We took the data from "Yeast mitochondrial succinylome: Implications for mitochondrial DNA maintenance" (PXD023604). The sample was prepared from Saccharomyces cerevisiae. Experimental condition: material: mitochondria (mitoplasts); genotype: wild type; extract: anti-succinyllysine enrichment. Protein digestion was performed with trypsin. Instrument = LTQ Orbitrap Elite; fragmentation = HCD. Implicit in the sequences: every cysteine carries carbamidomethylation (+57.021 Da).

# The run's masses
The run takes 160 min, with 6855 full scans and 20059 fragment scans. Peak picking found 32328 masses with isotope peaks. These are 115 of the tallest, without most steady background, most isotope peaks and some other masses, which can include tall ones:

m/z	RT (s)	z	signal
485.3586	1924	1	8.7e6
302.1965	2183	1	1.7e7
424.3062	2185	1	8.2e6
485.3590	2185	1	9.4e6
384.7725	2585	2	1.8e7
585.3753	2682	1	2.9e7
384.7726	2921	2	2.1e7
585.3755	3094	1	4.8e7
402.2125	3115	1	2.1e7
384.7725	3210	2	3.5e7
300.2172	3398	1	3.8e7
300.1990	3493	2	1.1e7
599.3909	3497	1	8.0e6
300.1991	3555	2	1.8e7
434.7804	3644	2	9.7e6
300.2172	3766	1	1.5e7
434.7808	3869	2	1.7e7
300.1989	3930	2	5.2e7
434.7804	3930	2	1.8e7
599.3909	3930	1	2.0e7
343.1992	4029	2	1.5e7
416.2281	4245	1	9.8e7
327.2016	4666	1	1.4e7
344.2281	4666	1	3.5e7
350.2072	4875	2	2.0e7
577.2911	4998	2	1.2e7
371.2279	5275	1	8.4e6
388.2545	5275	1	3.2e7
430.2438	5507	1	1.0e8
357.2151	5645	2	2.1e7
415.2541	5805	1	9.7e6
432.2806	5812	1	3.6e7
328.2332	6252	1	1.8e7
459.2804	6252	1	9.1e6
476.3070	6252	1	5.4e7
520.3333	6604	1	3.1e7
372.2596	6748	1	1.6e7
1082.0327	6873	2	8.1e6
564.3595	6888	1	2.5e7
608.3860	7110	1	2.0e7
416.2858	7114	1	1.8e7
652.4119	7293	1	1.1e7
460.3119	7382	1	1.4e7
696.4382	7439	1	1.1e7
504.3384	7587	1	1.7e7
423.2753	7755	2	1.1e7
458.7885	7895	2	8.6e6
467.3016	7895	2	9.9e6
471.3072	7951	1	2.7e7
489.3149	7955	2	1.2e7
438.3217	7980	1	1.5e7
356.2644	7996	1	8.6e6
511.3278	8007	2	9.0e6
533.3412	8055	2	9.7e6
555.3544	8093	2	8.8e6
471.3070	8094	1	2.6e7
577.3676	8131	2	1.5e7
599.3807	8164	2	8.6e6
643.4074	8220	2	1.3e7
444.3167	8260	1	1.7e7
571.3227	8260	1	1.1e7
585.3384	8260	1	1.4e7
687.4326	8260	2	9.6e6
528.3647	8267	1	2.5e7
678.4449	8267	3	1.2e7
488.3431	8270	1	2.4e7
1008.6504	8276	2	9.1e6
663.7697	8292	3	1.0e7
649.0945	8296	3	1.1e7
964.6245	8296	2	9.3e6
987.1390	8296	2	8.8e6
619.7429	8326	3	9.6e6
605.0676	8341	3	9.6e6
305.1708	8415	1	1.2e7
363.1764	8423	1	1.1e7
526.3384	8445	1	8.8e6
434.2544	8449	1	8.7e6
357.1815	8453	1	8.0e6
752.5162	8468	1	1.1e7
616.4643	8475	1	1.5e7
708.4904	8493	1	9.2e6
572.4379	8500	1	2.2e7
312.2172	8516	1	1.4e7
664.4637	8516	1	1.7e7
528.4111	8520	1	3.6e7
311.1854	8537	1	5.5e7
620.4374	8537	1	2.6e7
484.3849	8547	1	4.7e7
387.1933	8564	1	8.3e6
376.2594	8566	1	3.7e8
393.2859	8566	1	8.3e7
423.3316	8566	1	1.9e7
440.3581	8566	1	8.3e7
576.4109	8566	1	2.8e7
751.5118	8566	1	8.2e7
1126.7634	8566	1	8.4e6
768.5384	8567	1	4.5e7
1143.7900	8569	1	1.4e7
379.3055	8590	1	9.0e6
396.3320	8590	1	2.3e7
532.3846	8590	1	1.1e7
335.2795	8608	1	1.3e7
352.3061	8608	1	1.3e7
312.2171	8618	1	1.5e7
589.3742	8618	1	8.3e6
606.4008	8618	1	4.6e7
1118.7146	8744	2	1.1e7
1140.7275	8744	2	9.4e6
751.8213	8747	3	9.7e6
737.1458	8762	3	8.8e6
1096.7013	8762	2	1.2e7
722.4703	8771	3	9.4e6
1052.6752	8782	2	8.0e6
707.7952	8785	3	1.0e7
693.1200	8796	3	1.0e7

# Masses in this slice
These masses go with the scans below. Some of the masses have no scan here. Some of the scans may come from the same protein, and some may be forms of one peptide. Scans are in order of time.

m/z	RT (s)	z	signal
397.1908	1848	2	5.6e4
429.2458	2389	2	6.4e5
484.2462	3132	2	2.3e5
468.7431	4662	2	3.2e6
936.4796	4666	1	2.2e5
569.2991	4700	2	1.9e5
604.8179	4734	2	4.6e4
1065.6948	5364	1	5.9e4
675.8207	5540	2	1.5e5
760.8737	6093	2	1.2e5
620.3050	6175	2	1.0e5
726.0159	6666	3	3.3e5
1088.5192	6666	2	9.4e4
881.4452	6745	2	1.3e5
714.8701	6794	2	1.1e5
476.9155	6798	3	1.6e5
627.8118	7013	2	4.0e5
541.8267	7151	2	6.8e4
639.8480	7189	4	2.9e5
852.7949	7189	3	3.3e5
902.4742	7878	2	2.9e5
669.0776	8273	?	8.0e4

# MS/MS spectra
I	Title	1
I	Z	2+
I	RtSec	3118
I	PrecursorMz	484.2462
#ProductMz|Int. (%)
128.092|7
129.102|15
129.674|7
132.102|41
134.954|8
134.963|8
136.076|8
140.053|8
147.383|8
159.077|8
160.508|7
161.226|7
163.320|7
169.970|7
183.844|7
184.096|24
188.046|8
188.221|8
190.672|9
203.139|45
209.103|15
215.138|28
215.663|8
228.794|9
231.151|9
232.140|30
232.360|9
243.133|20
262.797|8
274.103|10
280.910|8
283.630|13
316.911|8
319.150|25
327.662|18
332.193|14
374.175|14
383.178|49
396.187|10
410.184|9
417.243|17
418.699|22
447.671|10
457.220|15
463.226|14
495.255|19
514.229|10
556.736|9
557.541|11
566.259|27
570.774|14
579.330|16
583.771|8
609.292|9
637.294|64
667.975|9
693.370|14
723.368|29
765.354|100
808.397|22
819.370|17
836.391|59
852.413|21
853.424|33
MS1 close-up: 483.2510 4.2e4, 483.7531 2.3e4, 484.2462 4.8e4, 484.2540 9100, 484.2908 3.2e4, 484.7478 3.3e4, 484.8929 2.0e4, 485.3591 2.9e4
Assignment: AHEK[Succinyl]AQAL, 90%
What each peak is:
132.10: y1
203.14: y2
209.10: b2
283.63: b4²⁺
319.15: b5²⁺
374.18: b6-H2O²⁺
383.18: b6²⁺
410.18: b7-NH3²⁺
418.70: b7²⁺
566.26: b4
637.29: b5
765.35: b6
808.40: a7
819.37: b7-NH3
836.39: b7

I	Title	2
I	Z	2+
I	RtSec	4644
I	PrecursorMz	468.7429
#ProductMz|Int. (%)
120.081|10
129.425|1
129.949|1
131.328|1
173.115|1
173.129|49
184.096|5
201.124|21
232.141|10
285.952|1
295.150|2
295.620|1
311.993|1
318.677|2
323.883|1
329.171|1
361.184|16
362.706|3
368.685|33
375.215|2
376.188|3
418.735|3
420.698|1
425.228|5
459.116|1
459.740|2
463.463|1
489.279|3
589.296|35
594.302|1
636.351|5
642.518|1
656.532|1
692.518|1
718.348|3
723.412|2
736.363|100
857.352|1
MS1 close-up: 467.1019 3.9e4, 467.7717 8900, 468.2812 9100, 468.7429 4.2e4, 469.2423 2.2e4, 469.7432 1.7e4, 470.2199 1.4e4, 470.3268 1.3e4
Assignment: SLFK[Succinyl]EGR, 99%
What each peak is:
120.08: imm. F
173.13: a2
201.12: b2
232.14: y2
295.15: y4²⁺
361.18: y3
368.69: y5²⁺
376.19: internal FK[Succinyl]
425.23: y6²⁺
459.74: parent-H2O²⁺
589.30: y4
718.35: y5-H2O
736.36: y5

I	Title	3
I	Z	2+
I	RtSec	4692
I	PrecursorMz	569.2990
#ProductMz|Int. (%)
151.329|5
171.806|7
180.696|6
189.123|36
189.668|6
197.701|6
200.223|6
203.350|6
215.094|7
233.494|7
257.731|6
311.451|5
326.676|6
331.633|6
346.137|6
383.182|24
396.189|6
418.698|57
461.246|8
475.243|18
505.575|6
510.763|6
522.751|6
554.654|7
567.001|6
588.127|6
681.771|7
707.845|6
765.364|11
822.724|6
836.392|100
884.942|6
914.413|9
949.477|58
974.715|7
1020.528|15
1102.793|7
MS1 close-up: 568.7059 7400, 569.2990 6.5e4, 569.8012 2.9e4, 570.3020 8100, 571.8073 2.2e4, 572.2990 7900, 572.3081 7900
Assignment: AHEK[Succinyl]AQALAV, 40%; else none of these, 60%
What each peak is:
189.12: y2
383.18: b6²⁺
418.70: b7²⁺
475.24: b8²⁺
510.76: b9²⁺
765.36: b6
836.39: b7
949.48: b8
1020.53: b9

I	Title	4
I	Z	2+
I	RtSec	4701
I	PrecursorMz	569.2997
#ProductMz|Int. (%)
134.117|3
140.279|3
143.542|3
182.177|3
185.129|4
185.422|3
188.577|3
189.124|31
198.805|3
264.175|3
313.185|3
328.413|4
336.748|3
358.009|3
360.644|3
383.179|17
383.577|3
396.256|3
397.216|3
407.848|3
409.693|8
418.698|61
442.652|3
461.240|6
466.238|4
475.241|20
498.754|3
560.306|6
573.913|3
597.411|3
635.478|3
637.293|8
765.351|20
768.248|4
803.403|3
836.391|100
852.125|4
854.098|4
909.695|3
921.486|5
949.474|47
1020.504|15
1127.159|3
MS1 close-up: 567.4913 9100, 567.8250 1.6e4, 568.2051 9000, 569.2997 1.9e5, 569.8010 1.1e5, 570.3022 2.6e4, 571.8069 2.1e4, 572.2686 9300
Relative to scan 1, the neutral mass is about 170.11 Da heavier. The peaks in common include that scan's b5, b6, b6²⁺, b7 and b7²⁺.
Assignment: AHEK[Succinyl]AQALAV, 90%
What each peak is:
185.13: internal AL
189.12: y2
313.19: internal QAL
383.18: b6²⁺
409.69: b7-H2O²⁺
418.70: b7²⁺
466.24: b8-H2O²⁺
475.24: b8²⁺
637.29: b5
765.35: b6
836.39: b7
949.47: b8
1020.50: b9

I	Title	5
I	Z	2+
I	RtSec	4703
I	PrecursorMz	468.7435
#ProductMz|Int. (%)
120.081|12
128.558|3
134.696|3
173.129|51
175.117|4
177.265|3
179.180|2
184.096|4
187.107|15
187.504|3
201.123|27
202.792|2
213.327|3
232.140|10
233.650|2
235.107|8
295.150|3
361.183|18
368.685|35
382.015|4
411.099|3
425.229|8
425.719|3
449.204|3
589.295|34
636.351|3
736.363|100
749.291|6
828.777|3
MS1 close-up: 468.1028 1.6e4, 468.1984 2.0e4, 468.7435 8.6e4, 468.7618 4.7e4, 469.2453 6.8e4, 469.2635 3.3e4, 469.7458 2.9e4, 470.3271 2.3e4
Same precursor as scan 2. The peaks in common include that scan's b2, y2, y3, y4, y4²⁺, y5, y5²⁺ and y6²⁺.
Assignment: SLFK[Succinyl]EGR, 99%
What each peak is:
120.08: imm. F
173.13: a2
175.12: y1
201.12: b2
232.14: y2
295.15: y4²⁺
361.18: y3
368.69: y5²⁺
425.23: y6²⁺
589.30: y4
736.36: y5

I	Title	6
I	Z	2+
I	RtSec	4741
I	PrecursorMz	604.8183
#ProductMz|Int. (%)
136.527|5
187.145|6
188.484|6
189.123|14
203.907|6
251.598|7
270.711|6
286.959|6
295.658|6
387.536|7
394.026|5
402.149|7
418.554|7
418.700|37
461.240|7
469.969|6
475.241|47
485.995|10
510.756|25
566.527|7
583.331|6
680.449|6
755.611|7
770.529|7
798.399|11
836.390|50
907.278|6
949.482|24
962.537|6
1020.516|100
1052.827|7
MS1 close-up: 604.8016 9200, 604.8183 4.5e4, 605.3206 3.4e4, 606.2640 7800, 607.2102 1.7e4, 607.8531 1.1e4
Assignment: AHEK[Succinyl]AQALAVA, 40%; else none of these, 60%
What each peak is:
189.12: y2
418.70: b7²⁺
475.24: b8²⁺
510.76: b9²⁺
836.39: b7
949.48: b8
1020.52: b9

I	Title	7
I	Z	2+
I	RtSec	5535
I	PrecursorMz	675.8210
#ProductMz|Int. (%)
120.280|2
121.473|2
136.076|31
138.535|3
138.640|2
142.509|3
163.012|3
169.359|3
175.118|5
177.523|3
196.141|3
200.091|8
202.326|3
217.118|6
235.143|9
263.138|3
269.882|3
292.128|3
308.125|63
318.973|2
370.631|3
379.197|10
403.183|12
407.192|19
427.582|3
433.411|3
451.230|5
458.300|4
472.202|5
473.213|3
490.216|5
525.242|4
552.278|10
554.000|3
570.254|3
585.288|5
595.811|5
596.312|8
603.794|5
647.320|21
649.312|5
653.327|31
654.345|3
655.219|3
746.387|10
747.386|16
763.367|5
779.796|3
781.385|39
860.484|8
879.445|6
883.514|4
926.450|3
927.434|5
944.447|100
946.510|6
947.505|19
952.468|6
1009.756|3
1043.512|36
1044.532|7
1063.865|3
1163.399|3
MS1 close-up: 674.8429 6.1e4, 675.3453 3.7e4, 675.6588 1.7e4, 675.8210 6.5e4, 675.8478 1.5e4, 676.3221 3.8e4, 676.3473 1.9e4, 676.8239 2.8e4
Assignment: SGYVYQTTFER, 99%
What each peak is:
136.08: imm. Y
175.12: y1
235.14: internal YV-CO
263.14: internal YV
292.13: internal YQ
308.13: b3
379.20: a4
407.19: b4
451.23: y3
552.28: y4
570.25: b5
603.79: y9²⁺
653.33: y5
763.37: y6-H2O
781.39: y6
944.45: y7
1043.51: y8

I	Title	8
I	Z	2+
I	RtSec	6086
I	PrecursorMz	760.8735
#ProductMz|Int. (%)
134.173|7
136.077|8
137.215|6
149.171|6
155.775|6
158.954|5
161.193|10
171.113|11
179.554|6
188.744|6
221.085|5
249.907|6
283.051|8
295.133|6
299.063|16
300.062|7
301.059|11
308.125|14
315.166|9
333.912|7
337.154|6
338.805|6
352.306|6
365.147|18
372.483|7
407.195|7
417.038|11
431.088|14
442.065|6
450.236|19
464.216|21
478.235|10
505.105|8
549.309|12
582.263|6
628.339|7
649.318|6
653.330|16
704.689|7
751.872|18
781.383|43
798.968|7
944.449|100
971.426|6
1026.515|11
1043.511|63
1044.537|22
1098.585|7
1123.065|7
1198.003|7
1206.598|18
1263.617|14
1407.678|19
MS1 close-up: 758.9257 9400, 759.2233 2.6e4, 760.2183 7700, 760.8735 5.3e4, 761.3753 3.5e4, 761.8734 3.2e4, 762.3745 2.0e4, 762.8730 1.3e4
Against scan 7, the neutral mass is about 170.11 Da heavier. The peaks in common include scan 7's y5, y6, y7 and y8. Shifted by that mass: that scan's b3 to 478.24 (b5 here).
Assignment: IGSGYVYQTTFER, 99%
What each peak is:
136.08: imm. Y
171.11: b2
308.13: internal SGY
315.17: b4
365.15: internal GSGY
407.20: internal SGYV
450.24: a5
464.22: y7-NH3²⁺
478.24: b5
653.33: y5
751.87: parent-H2O²⁺
781.38: y6
944.45: y7
1026.52: y8-NH3
1043.51: y8
1206.60: y9
1263.62: y10
1407.68: y12

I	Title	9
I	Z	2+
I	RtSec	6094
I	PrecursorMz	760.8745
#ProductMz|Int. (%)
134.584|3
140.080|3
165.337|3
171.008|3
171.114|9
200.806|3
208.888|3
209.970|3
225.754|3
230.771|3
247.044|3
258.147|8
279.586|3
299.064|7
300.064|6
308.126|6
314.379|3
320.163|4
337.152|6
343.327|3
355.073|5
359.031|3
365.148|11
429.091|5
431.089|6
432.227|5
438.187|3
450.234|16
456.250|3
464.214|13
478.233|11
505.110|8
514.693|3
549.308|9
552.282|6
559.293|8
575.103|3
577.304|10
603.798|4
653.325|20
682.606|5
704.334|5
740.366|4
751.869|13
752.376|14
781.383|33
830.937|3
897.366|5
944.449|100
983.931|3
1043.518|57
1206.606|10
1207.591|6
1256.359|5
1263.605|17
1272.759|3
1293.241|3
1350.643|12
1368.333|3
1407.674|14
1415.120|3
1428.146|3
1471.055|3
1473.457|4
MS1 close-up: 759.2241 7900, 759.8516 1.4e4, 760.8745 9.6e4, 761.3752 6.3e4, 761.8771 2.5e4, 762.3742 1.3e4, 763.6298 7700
The same precursor as scan 8 and at about the same time. The peaks in common include scan 8's b2, b5, y5, y6, y7, y8, y10 and y12.
Assignment: IGSGYVYQTTFER, 99%
What each peak is:
171.11: b2
258.15: b3
308.13: internal SGY
320.16: internal GYV
365.15: internal GSGY
464.21: y7-NH3²⁺
478.23: b5
549.31: a6
552.28: y4
559.29: b6-H2O
577.30: b6
603.80: y9²⁺
653.33: y5
704.33: y12²⁺
740.37: b7
751.87: parent-H2O²⁺
752.38: parent-H2O²⁺ isotope
781.38: y6
944.45: y7
1043.52: y8
1263.61: y10
1350.64: y11
1407.67: y12

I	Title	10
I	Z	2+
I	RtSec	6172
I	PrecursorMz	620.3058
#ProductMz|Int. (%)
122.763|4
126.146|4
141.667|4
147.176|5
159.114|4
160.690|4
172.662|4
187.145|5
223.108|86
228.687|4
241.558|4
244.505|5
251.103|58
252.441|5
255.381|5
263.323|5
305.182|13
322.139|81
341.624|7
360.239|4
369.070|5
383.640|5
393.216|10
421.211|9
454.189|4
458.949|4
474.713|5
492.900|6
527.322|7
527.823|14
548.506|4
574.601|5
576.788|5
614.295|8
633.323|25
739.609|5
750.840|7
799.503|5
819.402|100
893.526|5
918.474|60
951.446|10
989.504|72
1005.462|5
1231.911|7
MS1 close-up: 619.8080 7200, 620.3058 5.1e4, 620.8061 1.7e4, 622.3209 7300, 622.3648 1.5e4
Assignment: SYAVWNDVTGK, 99%
What each peak is:
223.11: a2
251.10: b2
305.18: y3
322.14: b3
393.22: a4
421.21: b4
576.79: y10²⁺
633.32: y6
819.40: y7
918.47: y8
989.50: y9

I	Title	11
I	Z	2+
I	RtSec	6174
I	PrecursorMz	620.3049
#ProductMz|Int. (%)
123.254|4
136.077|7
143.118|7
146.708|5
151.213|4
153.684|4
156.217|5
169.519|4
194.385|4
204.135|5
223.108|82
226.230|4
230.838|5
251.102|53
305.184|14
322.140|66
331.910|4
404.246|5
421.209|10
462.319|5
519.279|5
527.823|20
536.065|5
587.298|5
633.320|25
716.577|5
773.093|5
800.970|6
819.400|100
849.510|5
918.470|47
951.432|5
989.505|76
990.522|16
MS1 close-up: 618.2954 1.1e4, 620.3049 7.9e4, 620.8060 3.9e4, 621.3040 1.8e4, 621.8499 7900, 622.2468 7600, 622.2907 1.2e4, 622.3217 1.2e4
The same precursor as scan 10 and at about the same time. The peaks in common include scan 10's b2, b3, b4, y3, y6, y7, y8 and y9.
Assignment: SYAVWNDVTGK, 99%
What each peak is:
136.08: imm. Y
204.14: y2
223.11: a2
251.10: b2
305.18: y3
322.14: b3
404.25: y4
421.21: b4
519.28: y5
633.32: y6
819.40: y7
918.47: y8
989.51: y9

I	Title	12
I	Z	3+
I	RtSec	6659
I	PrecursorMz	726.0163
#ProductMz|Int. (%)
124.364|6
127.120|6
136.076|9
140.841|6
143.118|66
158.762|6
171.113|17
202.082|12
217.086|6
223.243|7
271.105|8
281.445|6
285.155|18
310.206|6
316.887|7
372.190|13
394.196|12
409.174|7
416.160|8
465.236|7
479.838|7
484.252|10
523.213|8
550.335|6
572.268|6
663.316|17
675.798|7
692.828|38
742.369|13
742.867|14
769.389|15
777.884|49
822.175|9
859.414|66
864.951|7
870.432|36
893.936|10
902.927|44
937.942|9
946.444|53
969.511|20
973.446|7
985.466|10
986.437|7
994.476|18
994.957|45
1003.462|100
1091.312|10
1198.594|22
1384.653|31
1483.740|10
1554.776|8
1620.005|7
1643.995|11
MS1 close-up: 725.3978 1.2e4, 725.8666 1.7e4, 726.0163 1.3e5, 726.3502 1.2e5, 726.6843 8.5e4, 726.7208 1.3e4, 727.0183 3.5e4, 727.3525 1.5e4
Assignment: GINSSYAVWNDVTGK[Succinyl]AHEK, 80%; else GINSSYAVWNDVTGKAHEK[Succinyl], 15%
Same sequence; the site is what is uncertain.
What each peak is (first sequence):
136.08: imm. Y
143.12: a2
171.11: b2
202.08: internal NS
285.16: b3
372.19: b4
409.17: internal SSYA
416.16: internal WND
484.25: y4
692.83: y11²⁺
742.37: y12²⁺
742.87: y12²⁺ isotope
769.39: y6
777.88: y13²⁺
859.41: y14²⁺
870.43: y7
893.94: y15-H2O²⁺
902.93: y15²⁺
937.94: y16-NH3²⁺
946.44: y16²⁺
969.51: y8
994.48: y17-H2O²⁺
994.96: y17-NH3²⁺
1003.46: y17²⁺
1384.65: y11
1483.74: y12
1554.78: y13

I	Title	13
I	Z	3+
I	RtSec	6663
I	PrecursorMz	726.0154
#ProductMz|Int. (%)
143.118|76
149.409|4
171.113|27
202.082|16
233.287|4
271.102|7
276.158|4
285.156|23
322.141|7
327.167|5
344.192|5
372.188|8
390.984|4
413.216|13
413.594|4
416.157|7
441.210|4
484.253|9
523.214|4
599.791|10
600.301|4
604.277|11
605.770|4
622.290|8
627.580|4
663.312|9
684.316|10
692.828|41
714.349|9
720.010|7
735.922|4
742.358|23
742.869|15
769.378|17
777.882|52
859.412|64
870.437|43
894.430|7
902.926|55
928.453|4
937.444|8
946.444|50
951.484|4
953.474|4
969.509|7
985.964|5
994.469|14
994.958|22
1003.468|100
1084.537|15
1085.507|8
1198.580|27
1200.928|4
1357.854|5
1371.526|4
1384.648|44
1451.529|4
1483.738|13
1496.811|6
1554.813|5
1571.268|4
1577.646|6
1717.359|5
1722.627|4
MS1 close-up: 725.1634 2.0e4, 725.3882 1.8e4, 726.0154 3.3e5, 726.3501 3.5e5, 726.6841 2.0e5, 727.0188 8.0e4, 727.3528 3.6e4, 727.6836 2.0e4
Assignment: GINSSYAVWNDVTGK[Succinyl]AHEK, 99%
What each peak is:
143.12: a2
171.11: b2
202.08: internal NS
276.16: y2
285.16: b3
322.14: internal SYA
344.19: a4
372.19: b4
413.22: y3
416.16: internal WND
441.21: b5-H2O
484.25: y4
599.79: y10²⁺
604.28: b6-H2O
622.29: b6
684.32: y11-NH3²⁺
692.83: y11²⁺
720.01: parent-H2O³⁺
742.36: y12²⁺
769.38: y6
777.88: y13²⁺
859.41: y14²⁺
870.44: y7
894.43: y15-NH3²⁺
902.93: y15²⁺
937.44: y16-H2O²⁺
946.44: y16²⁺
951.48: y8-H2O
969.51: y8
994.47: y17-H2O²⁺
994.96: y17-NH3²⁺
1003.47: y17²⁺
1084.54: y9
1198.58: y10
1384.65: y11
1483.74: y12

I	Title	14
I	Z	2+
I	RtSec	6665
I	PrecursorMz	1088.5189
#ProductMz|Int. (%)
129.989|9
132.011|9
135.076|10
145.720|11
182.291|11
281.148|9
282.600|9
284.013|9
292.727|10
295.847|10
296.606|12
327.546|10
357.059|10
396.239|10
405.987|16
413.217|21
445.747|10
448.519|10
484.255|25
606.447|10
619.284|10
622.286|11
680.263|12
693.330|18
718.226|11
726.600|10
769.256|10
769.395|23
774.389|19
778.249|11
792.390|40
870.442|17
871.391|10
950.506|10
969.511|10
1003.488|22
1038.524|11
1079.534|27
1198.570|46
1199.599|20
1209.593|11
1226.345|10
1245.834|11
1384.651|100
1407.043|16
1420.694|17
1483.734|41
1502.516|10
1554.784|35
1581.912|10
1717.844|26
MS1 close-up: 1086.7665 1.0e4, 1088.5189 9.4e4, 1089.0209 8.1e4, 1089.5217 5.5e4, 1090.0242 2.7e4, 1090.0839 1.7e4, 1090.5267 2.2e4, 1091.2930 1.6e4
The same neutral mass as scan 13, at another charge and at about the same time. Recurring here: that scan's y4, y6, y7, y8, y10, y11, y12 and y17²⁺.
Assignment: GINSSYAVWNDVTGK[Succinyl]AHEK, 99%
What each peak is:
413.22: y3
484.26: y4
622.29: b6
693.33: b7
769.40: y6
774.39: b8-H2O
792.39: b8
870.44: y7
969.51: y8
1003.49: y17²⁺
1079.53: parent-H2O²⁺
1198.57: y10
1384.65: y11
1483.73: y12
1554.78: y13
1717.84: y14

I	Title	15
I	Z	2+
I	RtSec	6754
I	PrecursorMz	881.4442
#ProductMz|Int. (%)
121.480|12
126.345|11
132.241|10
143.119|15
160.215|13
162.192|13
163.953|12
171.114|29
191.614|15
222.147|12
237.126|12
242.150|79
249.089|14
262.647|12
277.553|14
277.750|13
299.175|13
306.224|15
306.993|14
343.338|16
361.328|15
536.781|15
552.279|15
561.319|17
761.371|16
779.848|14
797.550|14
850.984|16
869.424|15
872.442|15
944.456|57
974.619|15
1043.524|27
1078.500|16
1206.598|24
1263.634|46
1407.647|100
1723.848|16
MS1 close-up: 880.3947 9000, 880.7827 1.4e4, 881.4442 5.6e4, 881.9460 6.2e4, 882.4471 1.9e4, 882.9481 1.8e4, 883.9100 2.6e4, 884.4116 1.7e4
Against scan 9, the neutral mass is about 241.14 Da heavier. The peaks in common include scan 9's y4, y7, y8 and y12.
Assignment: AVAIGSGYVYQTTFER, 90%
What each peak is:
143.12: a2
171.11: b2
242.15: b3
552.28: y4
872.44: parent-H2O²⁺
944.46: y7
1043.52: y8
1206.60: y9
1263.63: y10
1407.65: y12

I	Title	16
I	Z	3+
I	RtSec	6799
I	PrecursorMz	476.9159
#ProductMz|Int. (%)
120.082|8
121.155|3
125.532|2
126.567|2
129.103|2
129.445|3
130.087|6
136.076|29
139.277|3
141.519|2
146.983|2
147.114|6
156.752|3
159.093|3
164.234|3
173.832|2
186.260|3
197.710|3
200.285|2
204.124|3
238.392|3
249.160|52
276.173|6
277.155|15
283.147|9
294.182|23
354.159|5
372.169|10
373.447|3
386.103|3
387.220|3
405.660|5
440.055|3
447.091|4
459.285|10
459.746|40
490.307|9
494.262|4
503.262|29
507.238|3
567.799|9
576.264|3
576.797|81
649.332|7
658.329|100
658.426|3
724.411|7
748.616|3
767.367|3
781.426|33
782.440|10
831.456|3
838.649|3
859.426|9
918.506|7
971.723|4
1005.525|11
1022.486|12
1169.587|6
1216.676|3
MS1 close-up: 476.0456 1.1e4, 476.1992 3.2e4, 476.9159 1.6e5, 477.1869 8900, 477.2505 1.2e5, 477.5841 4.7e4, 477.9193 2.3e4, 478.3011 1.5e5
Assignment: LYFSHGFSPVFK, 99%
What each peak is:
120.08: imm. F
129.10: y1-H2O
130.09: y1-NH3
136.08: imm. Y
147.11: y1
249.16: a2
276.17: y2-H2O
277.16: b2
294.18: y2
354.16: internal FSH-H2O
372.17: internal FSH
459.75: y8²⁺
490.31: y4
494.26: y9-H2O²⁺
503.26: y9²⁺
576.80: y10²⁺
658.33: y11²⁺
724.41: y6
781.43: y7
1005.53: y9

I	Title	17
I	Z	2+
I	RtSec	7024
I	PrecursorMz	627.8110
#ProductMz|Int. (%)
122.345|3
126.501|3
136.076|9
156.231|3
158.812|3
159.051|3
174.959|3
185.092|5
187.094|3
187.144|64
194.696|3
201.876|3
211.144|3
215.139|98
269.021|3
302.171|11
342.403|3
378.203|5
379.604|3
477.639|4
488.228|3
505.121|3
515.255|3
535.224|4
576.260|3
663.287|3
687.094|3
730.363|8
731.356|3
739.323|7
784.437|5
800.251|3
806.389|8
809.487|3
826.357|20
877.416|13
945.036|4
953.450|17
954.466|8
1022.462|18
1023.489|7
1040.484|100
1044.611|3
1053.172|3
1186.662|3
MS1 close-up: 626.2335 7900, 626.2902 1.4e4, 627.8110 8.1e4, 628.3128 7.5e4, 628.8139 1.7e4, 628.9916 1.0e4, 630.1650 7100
Assignment: TLYFSHGFSPV, 99%
What each peak is:
136.08: imm. Y
185.09: internal SP
187.14: a2
215.14: b2
302.17: y3
378.20: b3
731.36: b6-H2O
806.39: b7
877.42: y8
953.45: b8
1022.46: b9-H2O
1040.48: b9

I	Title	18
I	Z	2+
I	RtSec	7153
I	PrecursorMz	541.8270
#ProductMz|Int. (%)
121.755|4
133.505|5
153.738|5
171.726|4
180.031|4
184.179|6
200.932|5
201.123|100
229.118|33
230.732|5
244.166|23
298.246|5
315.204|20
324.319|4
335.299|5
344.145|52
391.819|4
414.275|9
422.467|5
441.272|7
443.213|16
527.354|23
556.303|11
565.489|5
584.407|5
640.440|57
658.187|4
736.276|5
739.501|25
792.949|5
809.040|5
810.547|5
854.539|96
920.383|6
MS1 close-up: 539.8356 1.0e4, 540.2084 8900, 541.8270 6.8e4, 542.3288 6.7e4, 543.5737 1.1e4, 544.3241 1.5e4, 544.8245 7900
Assignment: DLDVILVAPK, 99%
What each peak is:
201.12: a2
229.12: b2
244.17: y2
315.20: y3
344.15: b3
414.28: y4
441.27: internal LDVI
443.21: b4
527.35: y5
556.30: b5
640.44: y6
739.50: y7
854.54: y8

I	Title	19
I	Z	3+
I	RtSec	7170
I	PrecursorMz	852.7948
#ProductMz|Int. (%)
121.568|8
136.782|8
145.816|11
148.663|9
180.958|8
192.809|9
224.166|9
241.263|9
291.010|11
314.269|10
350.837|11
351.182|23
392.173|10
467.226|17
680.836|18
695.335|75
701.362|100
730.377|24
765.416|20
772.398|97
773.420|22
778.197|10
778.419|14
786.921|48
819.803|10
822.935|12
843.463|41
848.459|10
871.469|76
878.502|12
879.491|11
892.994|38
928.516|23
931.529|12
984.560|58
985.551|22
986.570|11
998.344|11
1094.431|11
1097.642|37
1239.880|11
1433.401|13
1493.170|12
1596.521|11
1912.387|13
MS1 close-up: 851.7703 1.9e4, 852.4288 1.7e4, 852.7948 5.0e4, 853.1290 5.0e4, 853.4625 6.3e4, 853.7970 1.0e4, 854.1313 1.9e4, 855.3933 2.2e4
Assignment: DLTHVEPPKDLDVILVAPK[Succinyl]GSGR, 90%
What each peak is:
351.18: y6²⁺
467.23: b4
680.84: b12²⁺
695.34: b6
701.36: y6
730.38: b13²⁺
772.40: y7
786.92: b14²⁺
843.46: b15²⁺
871.47: y8
892.99: b16²⁺
928.52: b17²⁺
931.53: y17²⁺
984.56: y9
1097.64: y10

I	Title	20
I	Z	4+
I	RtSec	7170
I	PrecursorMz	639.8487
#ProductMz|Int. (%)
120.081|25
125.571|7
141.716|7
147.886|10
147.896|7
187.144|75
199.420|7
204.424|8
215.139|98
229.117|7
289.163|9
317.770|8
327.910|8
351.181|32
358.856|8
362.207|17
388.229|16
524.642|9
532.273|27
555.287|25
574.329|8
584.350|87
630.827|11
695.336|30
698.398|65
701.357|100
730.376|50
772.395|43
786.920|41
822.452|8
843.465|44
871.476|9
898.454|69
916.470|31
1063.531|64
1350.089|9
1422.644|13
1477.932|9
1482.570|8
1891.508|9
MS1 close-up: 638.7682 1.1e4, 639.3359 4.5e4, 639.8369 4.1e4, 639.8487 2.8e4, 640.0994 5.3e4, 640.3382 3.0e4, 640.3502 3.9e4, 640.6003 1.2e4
Same neutral mass as scan 19, in a different charge state and at about the same time. Recurring here: scan 19's b6, b13²⁺, b14²⁺, b15²⁺, y6, y6²⁺, y7 and y8.
Assignment: DLTHVEPPKDLDVILVAPK[Succinyl]GSGR, 90%
What each peak is:
229.12: b2
351.18: y6²⁺
695.34: b6
701.36: y6
730.38: b13²⁺
772.40: y7
786.92: b14²⁺
843.47: b15²⁺
871.48: y8

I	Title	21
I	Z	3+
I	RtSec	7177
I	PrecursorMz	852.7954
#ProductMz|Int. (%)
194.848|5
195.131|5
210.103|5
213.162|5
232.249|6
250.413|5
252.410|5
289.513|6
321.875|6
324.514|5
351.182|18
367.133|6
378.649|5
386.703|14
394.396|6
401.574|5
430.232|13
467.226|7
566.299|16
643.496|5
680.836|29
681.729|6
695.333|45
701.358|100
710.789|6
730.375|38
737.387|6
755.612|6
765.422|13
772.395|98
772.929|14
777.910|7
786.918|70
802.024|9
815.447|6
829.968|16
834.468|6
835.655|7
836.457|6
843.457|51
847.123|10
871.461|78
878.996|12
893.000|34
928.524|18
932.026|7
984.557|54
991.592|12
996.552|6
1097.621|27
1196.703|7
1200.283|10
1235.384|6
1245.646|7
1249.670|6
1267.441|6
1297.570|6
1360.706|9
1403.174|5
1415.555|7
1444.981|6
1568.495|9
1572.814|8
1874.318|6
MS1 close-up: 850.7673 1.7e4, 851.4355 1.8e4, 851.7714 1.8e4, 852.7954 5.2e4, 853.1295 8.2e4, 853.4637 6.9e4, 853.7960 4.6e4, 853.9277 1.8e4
Same neutral mass as scan 20, at another charge and at about the same time. The peaks in common include scan 20's b6, b13²⁺, b14²⁺, b15²⁺, y6, y6²⁺, y7 and y8.
Assignment: DLTHVEPPKDLDVILVAPK[Succinyl]GSGR, 99%
What each peak is:
213.16: internal VI
351.18: y6²⁺
386.70: y7²⁺
467.23: b4
566.30: b5
680.84: b12²⁺
695.33: b6
701.36: y6
730.38: b13²⁺
772.40: y7
777.91: b14-H2O²⁺
786.92: b14²⁺
834.47: y15²⁺
843.46: b15²⁺
847.12: parent-NH3³⁺
871.46: y8
893.00: b16²⁺
928.52: b17²⁺
984.56: y9
1097.62: y10
1196.70: y11
1245.65: b11
1572.81: b14

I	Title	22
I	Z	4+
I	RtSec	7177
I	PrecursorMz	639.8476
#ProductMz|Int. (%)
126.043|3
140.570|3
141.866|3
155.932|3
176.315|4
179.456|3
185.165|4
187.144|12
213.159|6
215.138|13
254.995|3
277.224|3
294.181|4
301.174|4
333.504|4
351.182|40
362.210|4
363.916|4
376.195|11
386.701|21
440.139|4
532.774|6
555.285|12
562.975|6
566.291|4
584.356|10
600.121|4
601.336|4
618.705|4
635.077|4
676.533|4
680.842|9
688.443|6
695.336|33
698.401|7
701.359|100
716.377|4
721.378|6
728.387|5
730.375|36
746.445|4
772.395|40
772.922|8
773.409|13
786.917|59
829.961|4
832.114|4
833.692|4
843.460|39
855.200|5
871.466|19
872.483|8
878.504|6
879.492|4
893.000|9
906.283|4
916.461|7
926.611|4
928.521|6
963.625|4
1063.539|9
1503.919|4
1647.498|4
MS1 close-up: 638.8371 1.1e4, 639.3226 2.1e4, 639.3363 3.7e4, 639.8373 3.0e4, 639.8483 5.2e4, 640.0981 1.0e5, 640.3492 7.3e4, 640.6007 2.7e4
The same neutral mass as scan 19, in a different charge state and at about the same time. The peaks in common include that scan's b14²⁺, b15²⁺, b16²⁺, b17²⁺, y6, y6²⁺, y7 and y8.
Assignment: DLTHVEPPKDLDVILVAPK[Succinyl]GSGR, 90%
What each peak is:
185.17: internal VI-CO
187.14: internal LT-CO
213.16: internal VI
215.14: internal LT
351.18: y6²⁺
376.20: y4
386.70: y7²⁺
566.29: b5
680.84: b12²⁺
695.34: b6
701.36: y6
730.38: b13²⁺
772.40: y7
786.92: b14²⁺
843.46: b15²⁺
871.47: y8
893.00: b16²⁺
928.52: b17²⁺

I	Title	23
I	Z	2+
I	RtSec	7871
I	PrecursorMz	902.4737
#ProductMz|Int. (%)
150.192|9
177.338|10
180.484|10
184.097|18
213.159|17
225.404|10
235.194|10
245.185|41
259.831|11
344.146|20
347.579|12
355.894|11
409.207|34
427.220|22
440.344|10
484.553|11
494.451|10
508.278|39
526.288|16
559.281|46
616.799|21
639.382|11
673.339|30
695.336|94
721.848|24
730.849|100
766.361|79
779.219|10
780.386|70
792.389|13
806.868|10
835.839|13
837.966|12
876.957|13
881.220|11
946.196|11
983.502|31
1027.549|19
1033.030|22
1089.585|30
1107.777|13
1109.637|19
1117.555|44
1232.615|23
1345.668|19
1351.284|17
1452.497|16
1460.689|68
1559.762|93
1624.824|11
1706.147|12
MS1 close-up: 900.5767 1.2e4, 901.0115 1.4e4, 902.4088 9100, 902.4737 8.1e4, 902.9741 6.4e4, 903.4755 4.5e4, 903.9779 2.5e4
Assignment: DLTHVEPPK[Succinyl]DLDVIL, 90%
What each peak is:
213.16: internal VI
245.19: y2
344.15: internal K[Succinyl]D
559.28: b9²⁺
616.80: b10²⁺
673.34: b11²⁺
695.34: b6
721.85: b12-H2O²⁺
730.85: b12²⁺
766.36: internal PPK[Succinyl]DLD
780.39: b13²⁺
792.39: b7
1117.56: b9
1345.67: b11
1460.69: b12
1559.76: b13

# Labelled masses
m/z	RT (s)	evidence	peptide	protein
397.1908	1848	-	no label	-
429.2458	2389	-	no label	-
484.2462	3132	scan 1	AHEK[Succinyl]AQAL	ILV5
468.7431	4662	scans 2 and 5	SLFK[Succinyl]EGR	ILV5
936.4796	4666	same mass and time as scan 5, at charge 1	SLFK[Succinyl]EGR	ILV5
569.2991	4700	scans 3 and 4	AHEK[Succinyl]AQALAV	ILV5
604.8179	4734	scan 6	AHEK[Succinyl]AQALAVA (only a guess)	ILV5, if the peptide is right
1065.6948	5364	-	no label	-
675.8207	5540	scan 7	SGYVYQTTFER	ILV5
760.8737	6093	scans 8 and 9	IGSGYVYQTTFER	ILV5
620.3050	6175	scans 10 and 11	SYAVWNDVTGK	ILV5
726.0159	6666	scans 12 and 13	GINSSYAVWNDVTGK[Succinyl]AHEK	ILV5
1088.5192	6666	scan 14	GINSSYAVWNDVTGK[Succinyl]AHEK	ILV5
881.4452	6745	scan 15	AVAIGSGYVYQTTFER	ILV5
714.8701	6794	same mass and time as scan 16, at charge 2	LYFSHGFSPVFK	ILV5
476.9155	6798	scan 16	LYFSHGFSPVFK	ILV5
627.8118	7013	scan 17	TLYFSHGFSPV	ILV5
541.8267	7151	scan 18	DLDVILVAPK	ILV5
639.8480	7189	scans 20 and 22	DLTHVEPPKDLDVILVAPK[Succinyl]GSGR	ILV5
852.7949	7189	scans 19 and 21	DLTHVEPPKDLDVILVAPK[Succinyl]GSGR	ILV5
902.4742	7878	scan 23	DLTHVEPPK[Succinyl]DLDVIL	ILV5
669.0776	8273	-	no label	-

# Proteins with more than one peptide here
- Scans 1, 2, 4, 5, 7, 8, 9, 10, 11, 12, 13, 14, 15, 16, 17, 18, 19, 20, 21, 22 and 23: 13 peptides of Ketol-acid reductoisomerase, mitochondrial (ILV5, P06168). These scans cover residues 166-201 and 205-250 of its 395 residues. Scans 3 and 6 may belong here too.